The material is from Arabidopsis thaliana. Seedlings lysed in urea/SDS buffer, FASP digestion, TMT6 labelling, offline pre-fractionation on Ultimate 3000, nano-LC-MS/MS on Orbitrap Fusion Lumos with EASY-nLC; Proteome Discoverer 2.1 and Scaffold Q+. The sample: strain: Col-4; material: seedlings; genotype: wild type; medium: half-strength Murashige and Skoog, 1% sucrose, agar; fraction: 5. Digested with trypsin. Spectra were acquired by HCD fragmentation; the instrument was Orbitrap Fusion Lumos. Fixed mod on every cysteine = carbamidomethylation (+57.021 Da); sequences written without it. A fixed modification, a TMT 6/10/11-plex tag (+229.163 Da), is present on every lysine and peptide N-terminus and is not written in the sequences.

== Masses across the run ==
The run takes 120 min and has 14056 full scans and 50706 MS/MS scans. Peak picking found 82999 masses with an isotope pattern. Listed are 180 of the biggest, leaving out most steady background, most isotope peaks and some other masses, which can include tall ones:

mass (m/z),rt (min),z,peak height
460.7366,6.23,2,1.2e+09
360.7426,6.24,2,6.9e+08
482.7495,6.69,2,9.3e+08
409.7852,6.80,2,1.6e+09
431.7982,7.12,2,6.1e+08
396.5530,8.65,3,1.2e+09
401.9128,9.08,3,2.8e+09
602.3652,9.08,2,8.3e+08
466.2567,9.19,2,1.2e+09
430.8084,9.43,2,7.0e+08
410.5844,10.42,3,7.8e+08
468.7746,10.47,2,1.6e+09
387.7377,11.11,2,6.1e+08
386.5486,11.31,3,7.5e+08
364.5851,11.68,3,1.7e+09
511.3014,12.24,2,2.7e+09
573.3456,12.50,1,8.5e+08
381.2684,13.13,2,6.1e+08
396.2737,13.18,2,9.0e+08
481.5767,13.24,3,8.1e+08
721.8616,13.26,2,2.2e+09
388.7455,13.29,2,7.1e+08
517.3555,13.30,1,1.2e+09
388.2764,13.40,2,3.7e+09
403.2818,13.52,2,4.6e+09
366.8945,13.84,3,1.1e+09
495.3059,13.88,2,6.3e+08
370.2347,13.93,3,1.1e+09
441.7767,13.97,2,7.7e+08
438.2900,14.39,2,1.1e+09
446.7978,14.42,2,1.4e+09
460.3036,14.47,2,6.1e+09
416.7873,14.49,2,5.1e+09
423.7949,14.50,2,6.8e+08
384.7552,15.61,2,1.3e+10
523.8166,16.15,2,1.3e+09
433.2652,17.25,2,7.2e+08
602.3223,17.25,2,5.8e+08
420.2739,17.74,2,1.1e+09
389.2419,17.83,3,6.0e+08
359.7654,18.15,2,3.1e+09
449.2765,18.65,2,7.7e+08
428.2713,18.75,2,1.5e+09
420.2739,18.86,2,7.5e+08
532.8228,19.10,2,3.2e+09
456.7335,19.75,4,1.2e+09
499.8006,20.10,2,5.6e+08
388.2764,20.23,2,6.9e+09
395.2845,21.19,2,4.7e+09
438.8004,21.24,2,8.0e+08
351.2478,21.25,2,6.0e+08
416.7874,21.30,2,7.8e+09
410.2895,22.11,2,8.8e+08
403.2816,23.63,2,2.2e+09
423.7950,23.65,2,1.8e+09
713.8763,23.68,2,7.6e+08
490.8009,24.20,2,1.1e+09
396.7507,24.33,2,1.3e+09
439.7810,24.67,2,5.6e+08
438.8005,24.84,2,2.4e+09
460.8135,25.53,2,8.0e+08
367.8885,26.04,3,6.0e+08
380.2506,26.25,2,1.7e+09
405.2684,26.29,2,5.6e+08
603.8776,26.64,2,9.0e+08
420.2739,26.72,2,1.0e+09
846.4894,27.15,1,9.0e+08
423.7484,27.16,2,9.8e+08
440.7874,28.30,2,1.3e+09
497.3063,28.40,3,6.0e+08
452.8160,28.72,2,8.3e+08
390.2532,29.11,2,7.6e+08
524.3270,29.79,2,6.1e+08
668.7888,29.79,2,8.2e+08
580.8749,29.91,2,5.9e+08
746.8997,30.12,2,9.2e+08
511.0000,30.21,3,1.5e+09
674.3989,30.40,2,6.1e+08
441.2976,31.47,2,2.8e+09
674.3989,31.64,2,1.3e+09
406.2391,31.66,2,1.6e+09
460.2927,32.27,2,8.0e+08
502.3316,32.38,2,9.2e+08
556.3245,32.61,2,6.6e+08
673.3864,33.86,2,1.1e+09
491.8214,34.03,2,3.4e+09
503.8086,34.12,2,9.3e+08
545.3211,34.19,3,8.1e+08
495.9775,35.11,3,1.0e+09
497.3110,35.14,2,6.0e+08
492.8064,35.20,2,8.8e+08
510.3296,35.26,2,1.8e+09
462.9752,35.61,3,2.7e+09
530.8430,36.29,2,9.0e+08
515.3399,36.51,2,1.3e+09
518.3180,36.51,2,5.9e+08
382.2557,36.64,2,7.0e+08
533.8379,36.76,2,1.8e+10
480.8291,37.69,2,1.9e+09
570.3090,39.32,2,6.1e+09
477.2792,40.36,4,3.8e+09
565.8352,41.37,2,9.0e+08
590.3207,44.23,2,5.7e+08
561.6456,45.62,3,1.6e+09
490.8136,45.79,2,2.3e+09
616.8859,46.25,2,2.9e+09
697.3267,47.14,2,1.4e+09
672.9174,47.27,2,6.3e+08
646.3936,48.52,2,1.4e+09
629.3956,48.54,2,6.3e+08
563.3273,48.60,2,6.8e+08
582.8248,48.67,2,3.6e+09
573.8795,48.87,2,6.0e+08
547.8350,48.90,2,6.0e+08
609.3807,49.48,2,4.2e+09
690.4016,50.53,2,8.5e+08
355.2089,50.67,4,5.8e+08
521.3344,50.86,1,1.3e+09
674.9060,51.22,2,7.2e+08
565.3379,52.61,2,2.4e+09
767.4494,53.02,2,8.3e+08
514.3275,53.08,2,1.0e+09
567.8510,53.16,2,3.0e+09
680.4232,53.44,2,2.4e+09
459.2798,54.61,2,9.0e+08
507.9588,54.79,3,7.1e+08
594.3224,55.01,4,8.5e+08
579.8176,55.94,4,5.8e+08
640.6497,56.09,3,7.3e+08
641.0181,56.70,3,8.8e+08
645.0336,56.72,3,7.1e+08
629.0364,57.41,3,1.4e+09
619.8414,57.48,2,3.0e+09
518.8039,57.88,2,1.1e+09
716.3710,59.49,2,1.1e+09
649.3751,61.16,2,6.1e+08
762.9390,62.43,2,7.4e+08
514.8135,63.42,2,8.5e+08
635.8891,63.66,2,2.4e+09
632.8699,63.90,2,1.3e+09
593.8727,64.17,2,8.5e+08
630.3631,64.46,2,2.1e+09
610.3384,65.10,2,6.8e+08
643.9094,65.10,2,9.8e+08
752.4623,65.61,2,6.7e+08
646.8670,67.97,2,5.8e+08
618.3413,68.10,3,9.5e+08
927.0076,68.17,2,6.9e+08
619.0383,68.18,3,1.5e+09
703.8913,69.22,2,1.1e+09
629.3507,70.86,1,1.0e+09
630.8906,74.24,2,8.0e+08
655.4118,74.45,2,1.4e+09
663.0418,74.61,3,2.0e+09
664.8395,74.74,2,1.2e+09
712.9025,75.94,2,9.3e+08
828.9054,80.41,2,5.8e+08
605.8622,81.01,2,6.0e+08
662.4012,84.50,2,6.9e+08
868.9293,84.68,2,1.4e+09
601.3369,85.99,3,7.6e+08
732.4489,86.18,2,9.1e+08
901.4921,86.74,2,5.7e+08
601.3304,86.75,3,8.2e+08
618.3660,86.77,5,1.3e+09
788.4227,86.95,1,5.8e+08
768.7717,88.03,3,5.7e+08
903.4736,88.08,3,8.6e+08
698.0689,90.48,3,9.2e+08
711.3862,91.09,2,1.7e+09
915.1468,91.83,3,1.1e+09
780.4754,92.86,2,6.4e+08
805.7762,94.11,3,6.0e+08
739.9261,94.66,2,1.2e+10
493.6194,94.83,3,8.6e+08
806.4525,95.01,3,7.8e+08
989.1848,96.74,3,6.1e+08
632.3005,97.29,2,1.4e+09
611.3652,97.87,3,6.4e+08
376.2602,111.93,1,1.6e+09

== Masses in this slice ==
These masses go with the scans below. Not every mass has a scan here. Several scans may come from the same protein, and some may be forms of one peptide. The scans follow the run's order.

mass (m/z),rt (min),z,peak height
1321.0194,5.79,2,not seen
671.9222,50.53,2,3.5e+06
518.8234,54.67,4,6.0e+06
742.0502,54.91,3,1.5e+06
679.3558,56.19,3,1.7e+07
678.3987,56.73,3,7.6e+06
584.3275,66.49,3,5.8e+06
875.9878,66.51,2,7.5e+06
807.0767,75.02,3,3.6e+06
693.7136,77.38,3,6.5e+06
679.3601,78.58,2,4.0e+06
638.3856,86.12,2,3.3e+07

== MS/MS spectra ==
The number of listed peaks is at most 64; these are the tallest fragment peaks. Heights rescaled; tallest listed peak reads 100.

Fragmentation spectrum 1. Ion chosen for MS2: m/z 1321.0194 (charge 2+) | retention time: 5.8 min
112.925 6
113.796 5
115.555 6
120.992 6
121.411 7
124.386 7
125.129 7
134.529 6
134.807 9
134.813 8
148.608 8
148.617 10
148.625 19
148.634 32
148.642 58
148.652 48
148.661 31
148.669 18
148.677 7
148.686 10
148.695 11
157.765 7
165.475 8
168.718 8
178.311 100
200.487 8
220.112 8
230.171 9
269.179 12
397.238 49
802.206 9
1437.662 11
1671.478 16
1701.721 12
Ion assignments: none
Candidate: none found

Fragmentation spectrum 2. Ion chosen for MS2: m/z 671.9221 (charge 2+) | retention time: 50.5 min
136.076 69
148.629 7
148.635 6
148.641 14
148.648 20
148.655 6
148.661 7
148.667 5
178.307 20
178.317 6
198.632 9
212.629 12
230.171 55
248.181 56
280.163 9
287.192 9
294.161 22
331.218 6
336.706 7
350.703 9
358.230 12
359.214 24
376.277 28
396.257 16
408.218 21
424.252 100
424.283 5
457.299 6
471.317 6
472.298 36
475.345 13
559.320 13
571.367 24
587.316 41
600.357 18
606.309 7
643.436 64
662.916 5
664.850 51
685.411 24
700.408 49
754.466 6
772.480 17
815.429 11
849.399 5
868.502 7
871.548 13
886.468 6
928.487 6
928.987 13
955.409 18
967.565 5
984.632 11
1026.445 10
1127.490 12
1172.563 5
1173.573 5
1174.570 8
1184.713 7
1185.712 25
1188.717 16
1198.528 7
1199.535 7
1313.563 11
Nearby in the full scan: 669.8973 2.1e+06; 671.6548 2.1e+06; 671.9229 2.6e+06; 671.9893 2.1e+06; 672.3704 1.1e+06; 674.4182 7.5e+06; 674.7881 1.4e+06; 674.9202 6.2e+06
Ion assignments:
  230.17 tag ion
  331.22 a1
  359.21 b1
  376.28 y1
  472.30 b2
  475.35 y2
  571.37 b3
  643.44 y4
  662.92 p-H2O++
  700.41 b4
  754.47 y5-H2O
  772.48 y5
  868.50 b6
  871.55 y6
  967.57 b7
  984.63 y7
Candidate: ELVEPAVK
Estimated probability: 99%
Other possibilities: none
From: NAD-dependent epimerase/dehydratase domain-containing protein (At2g02400, A0A654ERB4)

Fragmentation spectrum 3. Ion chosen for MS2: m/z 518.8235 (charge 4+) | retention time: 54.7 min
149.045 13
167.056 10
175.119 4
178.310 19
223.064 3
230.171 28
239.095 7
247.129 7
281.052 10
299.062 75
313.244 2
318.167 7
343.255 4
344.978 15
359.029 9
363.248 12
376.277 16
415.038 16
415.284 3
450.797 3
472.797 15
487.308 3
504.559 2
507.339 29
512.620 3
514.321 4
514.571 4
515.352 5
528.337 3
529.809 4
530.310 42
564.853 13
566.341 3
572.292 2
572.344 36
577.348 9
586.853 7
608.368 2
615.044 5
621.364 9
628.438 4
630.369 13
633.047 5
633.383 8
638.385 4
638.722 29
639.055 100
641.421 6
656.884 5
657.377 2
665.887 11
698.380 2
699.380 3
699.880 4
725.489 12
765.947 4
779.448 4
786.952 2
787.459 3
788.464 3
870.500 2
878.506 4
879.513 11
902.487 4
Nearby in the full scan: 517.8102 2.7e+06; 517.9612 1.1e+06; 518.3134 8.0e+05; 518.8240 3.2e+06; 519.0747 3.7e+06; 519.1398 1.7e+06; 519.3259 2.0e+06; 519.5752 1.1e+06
Ion assignments:
  230.17 tag ion
  343.26 b1
  363.25 y4-NH3++
  376.28 y1
  415.28 b3++
  450.80 y6++
  472.80 b4++
  507.34 y7++
  514.32 p-H2O++++
  514.57 p-NH3++++
  515.35 y2-NH3
  530.31 b5++
  564.85 y8++
  566.34 b11+++
  577.35 y11+++
  586.85 b6++
  621.36 b7-H2O++
  628.44 y3-NH3
  630.37 b7++
  656.88 b8-H2O++
  657.38 b8-NH3++
  665.89 b8++
  725.49 y4-NH3
Candidate: IKEDDISAPLRK
Estimated probability: 99%
Other possibilities: none
From: Prolyl endopeptidase (C24_LOCUS4033, A0A5S9WNP3)

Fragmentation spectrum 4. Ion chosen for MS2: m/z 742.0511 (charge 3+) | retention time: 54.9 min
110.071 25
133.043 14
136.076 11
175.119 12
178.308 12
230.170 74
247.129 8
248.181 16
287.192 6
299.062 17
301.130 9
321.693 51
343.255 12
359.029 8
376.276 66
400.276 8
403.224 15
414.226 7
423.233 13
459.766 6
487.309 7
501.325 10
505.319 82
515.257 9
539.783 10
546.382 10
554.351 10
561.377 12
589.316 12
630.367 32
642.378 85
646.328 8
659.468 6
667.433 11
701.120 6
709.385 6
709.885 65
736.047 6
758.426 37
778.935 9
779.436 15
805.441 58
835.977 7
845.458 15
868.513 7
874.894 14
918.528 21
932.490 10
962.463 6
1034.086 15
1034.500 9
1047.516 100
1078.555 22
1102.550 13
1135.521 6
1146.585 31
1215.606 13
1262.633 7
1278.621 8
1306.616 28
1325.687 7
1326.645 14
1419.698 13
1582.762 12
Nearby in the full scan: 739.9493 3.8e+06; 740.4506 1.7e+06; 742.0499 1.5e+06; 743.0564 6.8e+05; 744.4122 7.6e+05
Ion assignments:
  110.07 H immonium
  133.04 C(cam) immonium
  136.08 Y immonium
  230.17 tag ion
  301.13 int(YH)
  321.69 y3++
  343.26 b1
  376.28 y1
  400.28 b2
  403.22 y4++
  459.77 y5++
  487.31 y2-H2O
  501.33 b3
  505.32 y2
  539.78 y6++
  589.32 y7++
  630.37 b4
  642.38 y3
  736.05 p-H2O+++
  758.43 b5
  805.44 y4
  845.46 b6
  918.53 y5
  932.49 b7
  1047.52 b8
  1078.56 y6
  1146.59 b9
  1278.62 a10
  1306.62 b10
  1419.70 b11
  1582.76 b12
Candidate: LGTEQSSDVCLYHEK
Estimated probability: 99%
Other possibilities: none
From: Prolyl endopeptidase (C24_LOCUS4033, A0A5S9WNP3)

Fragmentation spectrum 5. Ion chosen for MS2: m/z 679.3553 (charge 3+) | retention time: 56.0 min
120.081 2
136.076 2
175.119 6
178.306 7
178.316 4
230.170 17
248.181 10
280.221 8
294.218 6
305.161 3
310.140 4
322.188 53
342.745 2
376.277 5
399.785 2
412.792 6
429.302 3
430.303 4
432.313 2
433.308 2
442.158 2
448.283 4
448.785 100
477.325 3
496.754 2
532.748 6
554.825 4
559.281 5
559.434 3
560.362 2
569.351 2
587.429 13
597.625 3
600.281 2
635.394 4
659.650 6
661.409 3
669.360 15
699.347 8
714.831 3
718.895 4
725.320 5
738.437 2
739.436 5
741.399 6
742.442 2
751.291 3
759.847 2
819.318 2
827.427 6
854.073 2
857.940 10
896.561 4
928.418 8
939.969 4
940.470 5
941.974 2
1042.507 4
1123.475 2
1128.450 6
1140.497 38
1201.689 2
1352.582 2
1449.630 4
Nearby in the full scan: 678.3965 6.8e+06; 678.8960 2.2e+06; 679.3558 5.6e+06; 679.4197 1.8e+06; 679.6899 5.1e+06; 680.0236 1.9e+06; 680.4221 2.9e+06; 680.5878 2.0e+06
Ion assignments:
  120.08 F immonium
  136.08 Y immonium
  175.12 y1
  230.17 tag ion
  294.22 b1++
  305.16 y2-NH3
  310.14 int(PPD)
  322.19 y2
  342.75 b2++
  442.16 int(DPDN)
  448.79 b4++
  554.83 b6++
  559.43 a1
  587.43 b1
  600.28 y4
  669.36 b8++
  699.35 y5
  718.90 b9++
  725.32 y12++
  857.94 b11++
  896.56 b4
  928.42 y7
  1123.48 y9-NH3
  1140.50 y9
  1352.58 y11
  1449.63 y12
Candidate: KPPDPDNDVYDFR
Estimated probability: 99%
Other possibilities: none
From: PLASTID TRANSCRIPTIONALLY ACTIVE protein 6, chloroplastic (PTAC6, Q9XI19)

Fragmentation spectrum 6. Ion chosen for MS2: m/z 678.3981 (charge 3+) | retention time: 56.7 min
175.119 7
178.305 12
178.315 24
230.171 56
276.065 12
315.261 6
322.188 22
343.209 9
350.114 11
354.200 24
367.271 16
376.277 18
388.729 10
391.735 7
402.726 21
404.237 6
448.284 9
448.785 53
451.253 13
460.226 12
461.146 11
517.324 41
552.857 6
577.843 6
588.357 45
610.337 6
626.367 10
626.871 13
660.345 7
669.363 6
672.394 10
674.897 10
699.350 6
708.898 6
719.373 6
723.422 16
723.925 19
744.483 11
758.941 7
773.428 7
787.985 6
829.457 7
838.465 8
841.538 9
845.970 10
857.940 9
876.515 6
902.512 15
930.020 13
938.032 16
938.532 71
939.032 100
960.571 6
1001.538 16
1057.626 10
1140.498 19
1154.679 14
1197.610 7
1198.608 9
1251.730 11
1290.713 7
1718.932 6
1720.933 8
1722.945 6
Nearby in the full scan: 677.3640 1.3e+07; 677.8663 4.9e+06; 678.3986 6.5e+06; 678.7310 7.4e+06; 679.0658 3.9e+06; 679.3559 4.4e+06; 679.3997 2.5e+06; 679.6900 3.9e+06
Ion assignments:
  230.17 tag ion
  315.26 a1
  376.28 y1
  552.86 y5++
  672.39 p-H2O+++
  829.46 b10++
  845.97 y10++
Candidate: LAEQEEKELEK
Estimated probability: 55%
Other possibilities: none
From: Coiled-coil domain-containing protein (AXX17_At1g16980, A0A178WLE6), if the peptide is right

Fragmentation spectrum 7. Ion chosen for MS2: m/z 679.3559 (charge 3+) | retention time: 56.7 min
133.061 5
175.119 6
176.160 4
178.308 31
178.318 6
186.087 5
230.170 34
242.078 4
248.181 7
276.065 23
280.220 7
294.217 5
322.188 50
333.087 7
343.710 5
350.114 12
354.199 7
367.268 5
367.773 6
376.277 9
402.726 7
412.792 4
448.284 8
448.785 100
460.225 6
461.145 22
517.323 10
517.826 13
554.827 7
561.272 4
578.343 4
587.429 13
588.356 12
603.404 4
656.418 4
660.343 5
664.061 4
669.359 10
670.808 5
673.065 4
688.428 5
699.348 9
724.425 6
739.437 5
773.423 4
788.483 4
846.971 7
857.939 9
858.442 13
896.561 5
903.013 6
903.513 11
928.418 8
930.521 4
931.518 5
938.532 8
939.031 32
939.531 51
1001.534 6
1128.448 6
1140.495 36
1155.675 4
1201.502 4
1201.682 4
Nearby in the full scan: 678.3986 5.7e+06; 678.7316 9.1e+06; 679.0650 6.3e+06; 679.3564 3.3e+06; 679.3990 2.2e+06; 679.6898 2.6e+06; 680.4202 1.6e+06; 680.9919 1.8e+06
Same precursor as scan 5. Recurring here: scan 5's b6++, b8++, b11++, y1, y2, y5, y7 and y9.
Ion assignments:
  175.12 y1
  230.17 tag ion
  294.22 b1++
  322.19 y2
  448.79 b4++
  554.83 b6++
  587.43 b1
  669.36 b8++
  699.35 y5
  857.94 b11++
  858.44 b11++ isotope
  896.56 b4
  928.42 y7
  1140.50 y9
Candidate: KPPDPDNDVYDFR
Estimated probability: 99%
Other possibilities: none
From: PLASTID TRANSCRIPTIONALLY ACTIVE protein 6, chloroplastic (PTAC6, Q9XI19)
Likely also present: DDTVILDGAGDKK, 3+, precursor 678.73. Ions: y1 376.28, b2 460.23, b3 561.27, b4 660.34, b5 773.42, b7 1001.53

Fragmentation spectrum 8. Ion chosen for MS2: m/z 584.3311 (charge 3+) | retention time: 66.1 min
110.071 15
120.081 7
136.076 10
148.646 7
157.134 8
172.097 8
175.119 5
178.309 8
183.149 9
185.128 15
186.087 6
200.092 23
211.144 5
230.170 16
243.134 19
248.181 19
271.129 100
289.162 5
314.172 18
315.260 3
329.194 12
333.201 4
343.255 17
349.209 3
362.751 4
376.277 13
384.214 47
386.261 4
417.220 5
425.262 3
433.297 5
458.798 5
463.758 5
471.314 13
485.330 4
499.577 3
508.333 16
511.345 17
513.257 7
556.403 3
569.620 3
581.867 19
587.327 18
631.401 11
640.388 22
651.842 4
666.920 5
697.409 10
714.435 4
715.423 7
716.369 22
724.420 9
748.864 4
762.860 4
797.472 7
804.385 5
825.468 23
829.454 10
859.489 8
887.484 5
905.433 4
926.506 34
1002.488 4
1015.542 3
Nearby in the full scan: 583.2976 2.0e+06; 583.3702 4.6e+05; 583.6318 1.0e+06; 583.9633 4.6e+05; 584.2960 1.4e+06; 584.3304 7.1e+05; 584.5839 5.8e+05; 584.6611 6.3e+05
Ion assignments:
  175.12 y1
  230.17 tag ion
  289.16 y3
  315.26 a1
  343.26 b1
  417.22 y4
  463.76 y9++
  511.35 b3
  587.33 y6
  640.39 b4
  697.41 b5
  716.37 y7
  797.47 a6
  825.47 b6
  829.45 y8
  926.51 y9
Candidate: LPAEGQPLEGLQGGR
Estimated probability: 90%
Other possibilities: none
From: Prolyl endopeptidase (C24_LOCUS4033, A0A5S9WNP3)

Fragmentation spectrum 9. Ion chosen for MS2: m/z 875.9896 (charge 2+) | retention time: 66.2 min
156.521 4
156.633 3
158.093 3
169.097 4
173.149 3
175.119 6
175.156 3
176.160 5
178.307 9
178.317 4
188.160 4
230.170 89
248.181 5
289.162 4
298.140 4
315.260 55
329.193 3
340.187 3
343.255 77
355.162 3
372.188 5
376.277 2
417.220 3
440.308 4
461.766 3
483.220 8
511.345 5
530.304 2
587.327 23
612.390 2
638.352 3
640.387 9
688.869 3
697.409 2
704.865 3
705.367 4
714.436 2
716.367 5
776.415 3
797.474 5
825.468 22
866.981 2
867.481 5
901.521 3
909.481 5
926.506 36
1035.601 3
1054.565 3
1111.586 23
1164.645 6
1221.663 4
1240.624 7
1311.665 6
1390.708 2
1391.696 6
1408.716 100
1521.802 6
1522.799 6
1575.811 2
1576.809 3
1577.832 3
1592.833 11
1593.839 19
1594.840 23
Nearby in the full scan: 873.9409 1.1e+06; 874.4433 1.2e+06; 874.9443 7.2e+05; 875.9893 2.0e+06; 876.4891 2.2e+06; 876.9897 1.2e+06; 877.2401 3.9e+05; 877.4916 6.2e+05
Same neutral mass as scan 8, in a different charge state and at about the same time. The peaks in common include that scan's b5, b6, y1, y3, y4, y6, y7 and y9.
Ion assignments:
  158.09 y1-NH3
  169.10 int(PA)
  175.12 y1
  230.17 tag ion
  289.16 y3
  298.14 int(PAE)
  315.26 a1
  340.19 int(PLE)
  343.26 b1
  355.16 int(PAEG)
  417.22 y4
  440.31 b2
  483.22 int(PAEGQ)
  511.35 b3
  530.30 y5
  587.33 y6
  612.39 a4
  638.35 int(PLEGLQ)
  640.39 b4
  697.41 b5
  704.87 y14++
  705.37 y14++ isotope
  716.37 y7
  797.47 a6
  825.47 b6
  866.98 p-H2O++
  867.48 p-NH3++
  909.48 y9-NH3
  926.51 y9
  1035.60 b8
  1054.57 y10
  1111.59 y11
  1164.65 b9
  1221.66 b10
  1240.62 y12
  1311.67 y13
  1390.71 y14-H2O
  1391.70 y14-NH3
  1408.72 y14
Candidate: LPAEGQPLEGLQGGR
Estimated probability: 99%
Other possibilities: none
From: Prolyl endopeptidase (C24_LOCUS4033, A0A5S9WNP3)

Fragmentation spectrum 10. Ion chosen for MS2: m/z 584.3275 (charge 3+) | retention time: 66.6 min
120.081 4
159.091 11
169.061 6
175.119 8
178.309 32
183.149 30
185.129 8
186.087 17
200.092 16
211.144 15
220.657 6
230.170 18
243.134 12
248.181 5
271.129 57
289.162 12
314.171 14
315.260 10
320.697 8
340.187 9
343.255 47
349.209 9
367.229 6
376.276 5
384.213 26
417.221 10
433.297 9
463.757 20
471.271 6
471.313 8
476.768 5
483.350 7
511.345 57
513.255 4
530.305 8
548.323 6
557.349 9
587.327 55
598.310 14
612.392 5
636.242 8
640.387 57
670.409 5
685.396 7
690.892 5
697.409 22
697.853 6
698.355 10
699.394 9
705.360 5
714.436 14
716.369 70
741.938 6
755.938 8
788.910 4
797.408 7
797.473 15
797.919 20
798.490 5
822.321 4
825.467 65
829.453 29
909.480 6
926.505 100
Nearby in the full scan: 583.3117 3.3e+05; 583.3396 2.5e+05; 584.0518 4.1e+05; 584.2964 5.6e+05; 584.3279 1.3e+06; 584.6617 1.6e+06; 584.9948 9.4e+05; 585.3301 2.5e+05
The same neutral mass as scan 9, in a different charge state and at about the same time. Shared peaks include scan 9's b6, y1, y3, y4, y5, y6, y7 and y9.
Ion assignments:
  175.12 y1
  183.15 int(PL-CO)
  186.09 int(GQ)
  211.14 int(PL)
  230.17 tag ion
  243.13 int(LE)
  289.16 y3
  315.26 a1
  340.19 int(PLE)
  343.26 b1
  417.22 y4
  463.76 y9++
  483.35 a3
  511.35 b3
  530.31 y5
  587.33 y6
  612.39 a4
  640.39 b4
  697.41 b5
  698.36 y7-H2O
  716.37 y7
  797.47 a6
  825.47 b6
  829.45 y8
  909.48 y9-NH3
  926.51 y9
Candidate: LPAEGQPLEGLQGGR
Estimated probability: 99%
Other possibilities: none
From: Prolyl endopeptidase (C24_LOCUS4033, A0A5S9WNP3)

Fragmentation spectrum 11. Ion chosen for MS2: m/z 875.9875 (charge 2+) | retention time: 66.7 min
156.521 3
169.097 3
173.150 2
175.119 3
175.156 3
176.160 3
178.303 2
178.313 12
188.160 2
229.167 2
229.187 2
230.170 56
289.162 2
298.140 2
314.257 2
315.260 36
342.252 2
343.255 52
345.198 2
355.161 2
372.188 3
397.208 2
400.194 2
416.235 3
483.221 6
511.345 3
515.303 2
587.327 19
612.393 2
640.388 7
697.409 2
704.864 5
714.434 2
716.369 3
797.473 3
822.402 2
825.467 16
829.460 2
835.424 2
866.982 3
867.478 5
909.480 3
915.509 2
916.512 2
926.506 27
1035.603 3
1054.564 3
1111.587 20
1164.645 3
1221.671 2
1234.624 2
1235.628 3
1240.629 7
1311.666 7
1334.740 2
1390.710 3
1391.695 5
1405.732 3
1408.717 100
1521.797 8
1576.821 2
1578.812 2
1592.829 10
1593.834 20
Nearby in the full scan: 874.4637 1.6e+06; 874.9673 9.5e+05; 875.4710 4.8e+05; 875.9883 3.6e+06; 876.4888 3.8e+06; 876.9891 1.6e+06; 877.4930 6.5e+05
Same neutral mass as scan 10, in a different charge state and at about the same time. Recurring here: scan 10's b5, b6, y1, y3, y6, y7, y8 and y9.
Ion assignments:
  169.10 int(PA)
  175.12 y1
  230.17 tag ion
  289.16 y3
  298.14 int(PAE)
  315.26 a1
  343.26 b1
  355.16 int(PAEG)
  397.21 int(PLEG)
  400.19 y4-NH3
  483.22 int(PAEGQ)
  511.35 b3
  587.33 y6
  612.39 a4
  640.39 b4
  697.41 b5
  704.86 y14++
  716.37 y7
  797.47 a6
  825.47 b6
  829.46 y8
  866.98 p-H2O++
  867.48 p-NH3++
  909.48 y9-NH3
  926.51 y9
  1035.60 b8
  1054.56 y10
  1111.59 y11
  1164.65 b9
  1221.67 b10
  1240.63 y12
  1311.67 y13
  1390.71 y14-H2O
  1391.70 y14-NH3
  1408.72 y14
Candidate: LPAEGQPLEGLQGGR
Estimated probability: 99%
Other possibilities: none
From: Prolyl endopeptidase (C24_LOCUS4033, A0A5S9WNP3)

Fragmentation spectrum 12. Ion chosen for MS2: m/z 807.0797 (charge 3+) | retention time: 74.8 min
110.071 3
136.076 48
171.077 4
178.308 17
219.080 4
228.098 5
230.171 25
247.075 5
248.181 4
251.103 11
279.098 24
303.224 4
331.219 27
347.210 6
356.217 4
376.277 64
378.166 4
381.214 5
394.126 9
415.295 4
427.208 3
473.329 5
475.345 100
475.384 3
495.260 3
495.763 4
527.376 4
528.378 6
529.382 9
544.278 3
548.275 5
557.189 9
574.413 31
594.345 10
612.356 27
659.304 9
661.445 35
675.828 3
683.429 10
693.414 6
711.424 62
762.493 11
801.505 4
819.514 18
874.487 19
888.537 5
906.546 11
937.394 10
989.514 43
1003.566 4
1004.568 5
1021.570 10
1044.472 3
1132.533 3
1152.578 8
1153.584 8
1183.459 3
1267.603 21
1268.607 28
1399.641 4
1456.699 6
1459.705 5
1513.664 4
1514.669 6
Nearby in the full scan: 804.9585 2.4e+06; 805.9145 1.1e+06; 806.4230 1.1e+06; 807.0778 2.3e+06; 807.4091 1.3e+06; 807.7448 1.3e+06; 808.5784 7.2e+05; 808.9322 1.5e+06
Ion assignments:
  136.08 Y immonium
  219.08 int(DM-CO)
  230.17 tag ion
  247.08 int(DM)
  251.10 int(YD-CO)
  279.10 int(YD)
  303.22 a1
  331.22 b1
  376.28 y1
  378.17 int(VYD)
  381.21 int(PPSV)
  394.13 int(DYD)
  475.35 y2
  544.28 int(PPSVY)
  557.19 int(YDYD)
  574.41 y3
  594.35 b4-H2O
  612.36 b4
  659.30 int(PPSVYD)
  661.45 y4
  683.43 a5
  693.41 b5-H2O
  711.42 b5
  762.49 y5
  801.51 y6-H2O
  819.51 y6
  874.49 b6
  888.54 y7-H2O
  906.55 y7
  989.51 b7
  1003.57 y8-H2O
  1021.57 y8
  1152.58 b8
  1153.58 b8 isotope
  1267.60 b9
  1268.61 b9 isotope
  1513.66 b11
  1514.67 b11 isotope
Candidate: TPPSVYDYDMDSGTSVVK
Estimated probability: 99%
Other possibilities: none
From: Prolyl endopeptidase (C24_LOCUS4033, A0A5S9WNP3)

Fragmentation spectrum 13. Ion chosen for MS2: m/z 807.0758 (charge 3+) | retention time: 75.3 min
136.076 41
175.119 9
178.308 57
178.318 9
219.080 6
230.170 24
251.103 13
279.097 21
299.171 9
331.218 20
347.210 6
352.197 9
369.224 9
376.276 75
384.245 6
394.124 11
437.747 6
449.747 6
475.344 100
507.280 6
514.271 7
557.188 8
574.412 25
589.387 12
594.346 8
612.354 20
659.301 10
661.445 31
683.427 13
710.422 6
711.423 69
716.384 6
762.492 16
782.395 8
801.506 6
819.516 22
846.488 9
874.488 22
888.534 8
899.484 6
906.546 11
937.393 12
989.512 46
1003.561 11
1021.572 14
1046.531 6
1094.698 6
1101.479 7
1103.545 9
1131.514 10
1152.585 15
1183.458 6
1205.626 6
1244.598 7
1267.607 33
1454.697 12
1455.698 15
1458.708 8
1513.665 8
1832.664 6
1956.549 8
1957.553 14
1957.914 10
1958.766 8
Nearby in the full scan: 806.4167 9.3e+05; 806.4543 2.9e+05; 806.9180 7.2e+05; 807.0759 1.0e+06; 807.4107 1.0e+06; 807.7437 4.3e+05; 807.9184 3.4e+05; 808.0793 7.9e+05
The same precursor as scan 12. The peaks in common include scan 12's y1, y2, y3, y4, y5, y6, y7 and y8.
Ion assignments:
  136.08 Y immonium
  230.17 tag ion
  251.10 int(YD-CO)
  279.10 int(YD)
  331.22 b1
  376.28 y1
  394.12 int(DYD)
  475.34 y2
  557.19 int(YDYD)
  574.41 y3
  594.35 b4-H2O
  612.35 b4
  659.30 int(PPSVYD)
  661.45 y4
  683.43 a5
  711.42 b5
  762.49 y5
  801.51 y6-H2O
  819.52 y6
  846.49 a6
  874.49 b6
  888.53 y7-H2O
  906.55 y7
  989.51 b7
  1003.56 y8-H2O
  1021.57 y8
  1152.59 b8
  1267.61 b9
  1513.67 b11
Candidate: TPPSVYDYDMDSGTSVVK
Estimated probability: 99%
Other possibilities: none
From: Prolyl endopeptidase (C24_LOCUS4033, A0A5S9WNP3)

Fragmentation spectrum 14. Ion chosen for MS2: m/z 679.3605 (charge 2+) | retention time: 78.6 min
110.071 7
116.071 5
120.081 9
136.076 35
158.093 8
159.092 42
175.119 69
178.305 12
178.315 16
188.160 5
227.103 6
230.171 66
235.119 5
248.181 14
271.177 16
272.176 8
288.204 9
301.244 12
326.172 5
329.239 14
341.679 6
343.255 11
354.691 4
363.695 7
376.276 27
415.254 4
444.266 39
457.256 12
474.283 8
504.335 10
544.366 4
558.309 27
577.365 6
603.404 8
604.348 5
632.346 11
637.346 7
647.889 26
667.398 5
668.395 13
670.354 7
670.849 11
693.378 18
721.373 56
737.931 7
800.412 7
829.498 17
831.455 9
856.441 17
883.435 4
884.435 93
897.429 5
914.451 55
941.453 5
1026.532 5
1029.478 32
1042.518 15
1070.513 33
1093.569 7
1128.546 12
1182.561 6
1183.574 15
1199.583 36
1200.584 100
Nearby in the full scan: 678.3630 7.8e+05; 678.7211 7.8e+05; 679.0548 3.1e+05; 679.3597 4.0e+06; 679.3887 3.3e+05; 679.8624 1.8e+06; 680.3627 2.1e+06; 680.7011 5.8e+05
Ion assignments:
  136.08 Y immonium
  158.09 y1-NH3
  159.09 W immonium
  175.12 y1
  230.17 tag ion
  271.18 y2-NH3
  288.20 y2
  301.24 a1
  329.24 b1
  444.27 b2
  457.26 y3-NH3
  474.28 y3
  558.31 b3
  637.35 y4
  670.35 p-H2O++
  670.85 p-NH3++
  693.38 a4
  721.37 b4
  800.41 y5
  856.44 a5
  884.44 b5
  897.43 y6-NH3
  914.45 y6
  1029.48 y7
  1042.52 a6
  1070.51 b6
Candidate: VDNYYWLR
Estimated probability: 99%
Other possibilities: none
From: Prolyl endopeptidase (C24_LOCUS4033, A0A5S9WNP3)

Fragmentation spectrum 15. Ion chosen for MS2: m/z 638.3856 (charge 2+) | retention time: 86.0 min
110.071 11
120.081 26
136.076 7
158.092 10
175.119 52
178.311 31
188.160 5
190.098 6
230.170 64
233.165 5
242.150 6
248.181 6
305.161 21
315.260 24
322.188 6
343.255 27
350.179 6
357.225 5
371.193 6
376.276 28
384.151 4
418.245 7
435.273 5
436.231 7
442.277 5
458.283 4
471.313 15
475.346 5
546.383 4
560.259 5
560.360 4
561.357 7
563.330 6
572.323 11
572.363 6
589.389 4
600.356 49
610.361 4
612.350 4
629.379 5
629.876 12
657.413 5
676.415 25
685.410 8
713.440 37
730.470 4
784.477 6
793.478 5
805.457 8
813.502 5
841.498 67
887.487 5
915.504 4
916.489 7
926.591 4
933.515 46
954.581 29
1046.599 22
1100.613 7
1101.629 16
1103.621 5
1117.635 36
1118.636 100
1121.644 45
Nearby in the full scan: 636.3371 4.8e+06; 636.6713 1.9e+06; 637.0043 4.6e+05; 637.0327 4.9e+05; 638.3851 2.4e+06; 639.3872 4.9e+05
Ion assignments:
  120.08 F immonium
  158.09 y1-NH3
  175.12 y1
  230.17 tag ion
  242.15 int(IQ)
  305.16 y2-NH3
  315.26 a1
  322.19 y2
  343.26 b1
  371.19 int(QEI)
  418.25 y3-NH3
  435.27 y3
  471.31 b2
  563.33 y4
  572.36 a3
  600.36 b3
  629.38 p-H2O++
  629.88 p-NH3++
  676.42 y5
  713.44 b4
  805.46 y6
  813.50 a5
  841.50 b5
  915.50 y7-H2O
  916.49 y7-NH3
  926.59 a6
  933.52 y7
  954.58 b6
Candidate: IQEIQLFR
Estimated probability: 99%
Other possibilities: none
From: Prolyl endopeptidase (C24_LOCUS4033, A0A5S9WNP3)

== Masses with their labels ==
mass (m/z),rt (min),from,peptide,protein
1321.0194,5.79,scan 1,unassigned,-
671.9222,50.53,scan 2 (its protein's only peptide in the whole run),ELVEPAVK,NAD-dependent epimerase/dehydratase domain-containing protein (A0A654ERB4) (rests on one peptide)
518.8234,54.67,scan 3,IKEDDISAPLRK,Prolyl endopeptidase (A0A5S9WNP3)
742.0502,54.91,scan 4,LGTEQSSDVCLYHEK,Prolyl endopeptidase (A0A5S9WNP3)
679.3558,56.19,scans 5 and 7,KPPDPDNDVYDFR,PTAC6
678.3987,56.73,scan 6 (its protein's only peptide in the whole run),LAEQEEKELEK (uncertain),"Coiled-coil domain-containing protein (A0A178WLE6), if the peptide is right (rests on one peptide)"
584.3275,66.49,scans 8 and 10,LPAEGQPLEGLQGGR,Prolyl endopeptidase (A0A5S9WNP3)
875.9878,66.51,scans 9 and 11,LPAEGQPLEGLQGGR,Prolyl endopeptidase (A0A5S9WNP3)
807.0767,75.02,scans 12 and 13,TPPSVYDYDMDSGTSVVK,Prolyl endopeptidase (A0A5S9WNP3)
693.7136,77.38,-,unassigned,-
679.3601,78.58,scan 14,VDNYYWLR,Prolyl endopeptidase (A0A5S9WNP3)
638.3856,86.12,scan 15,IQEIQLFR,Prolyl endopeptidase (A0A5S9WNP3)

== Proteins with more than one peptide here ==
- Scans 3, 4, 8, 9, 10, 11, 12, 13, 14 and 15: 6 peptides of Prolyl endopeptidase (C24_LOCUS4033, A0A5S9WNP3). These scans cover residues 112-119, 161-172, 310-324, 423-430, 450-464 and 496-513 of its 797 residues.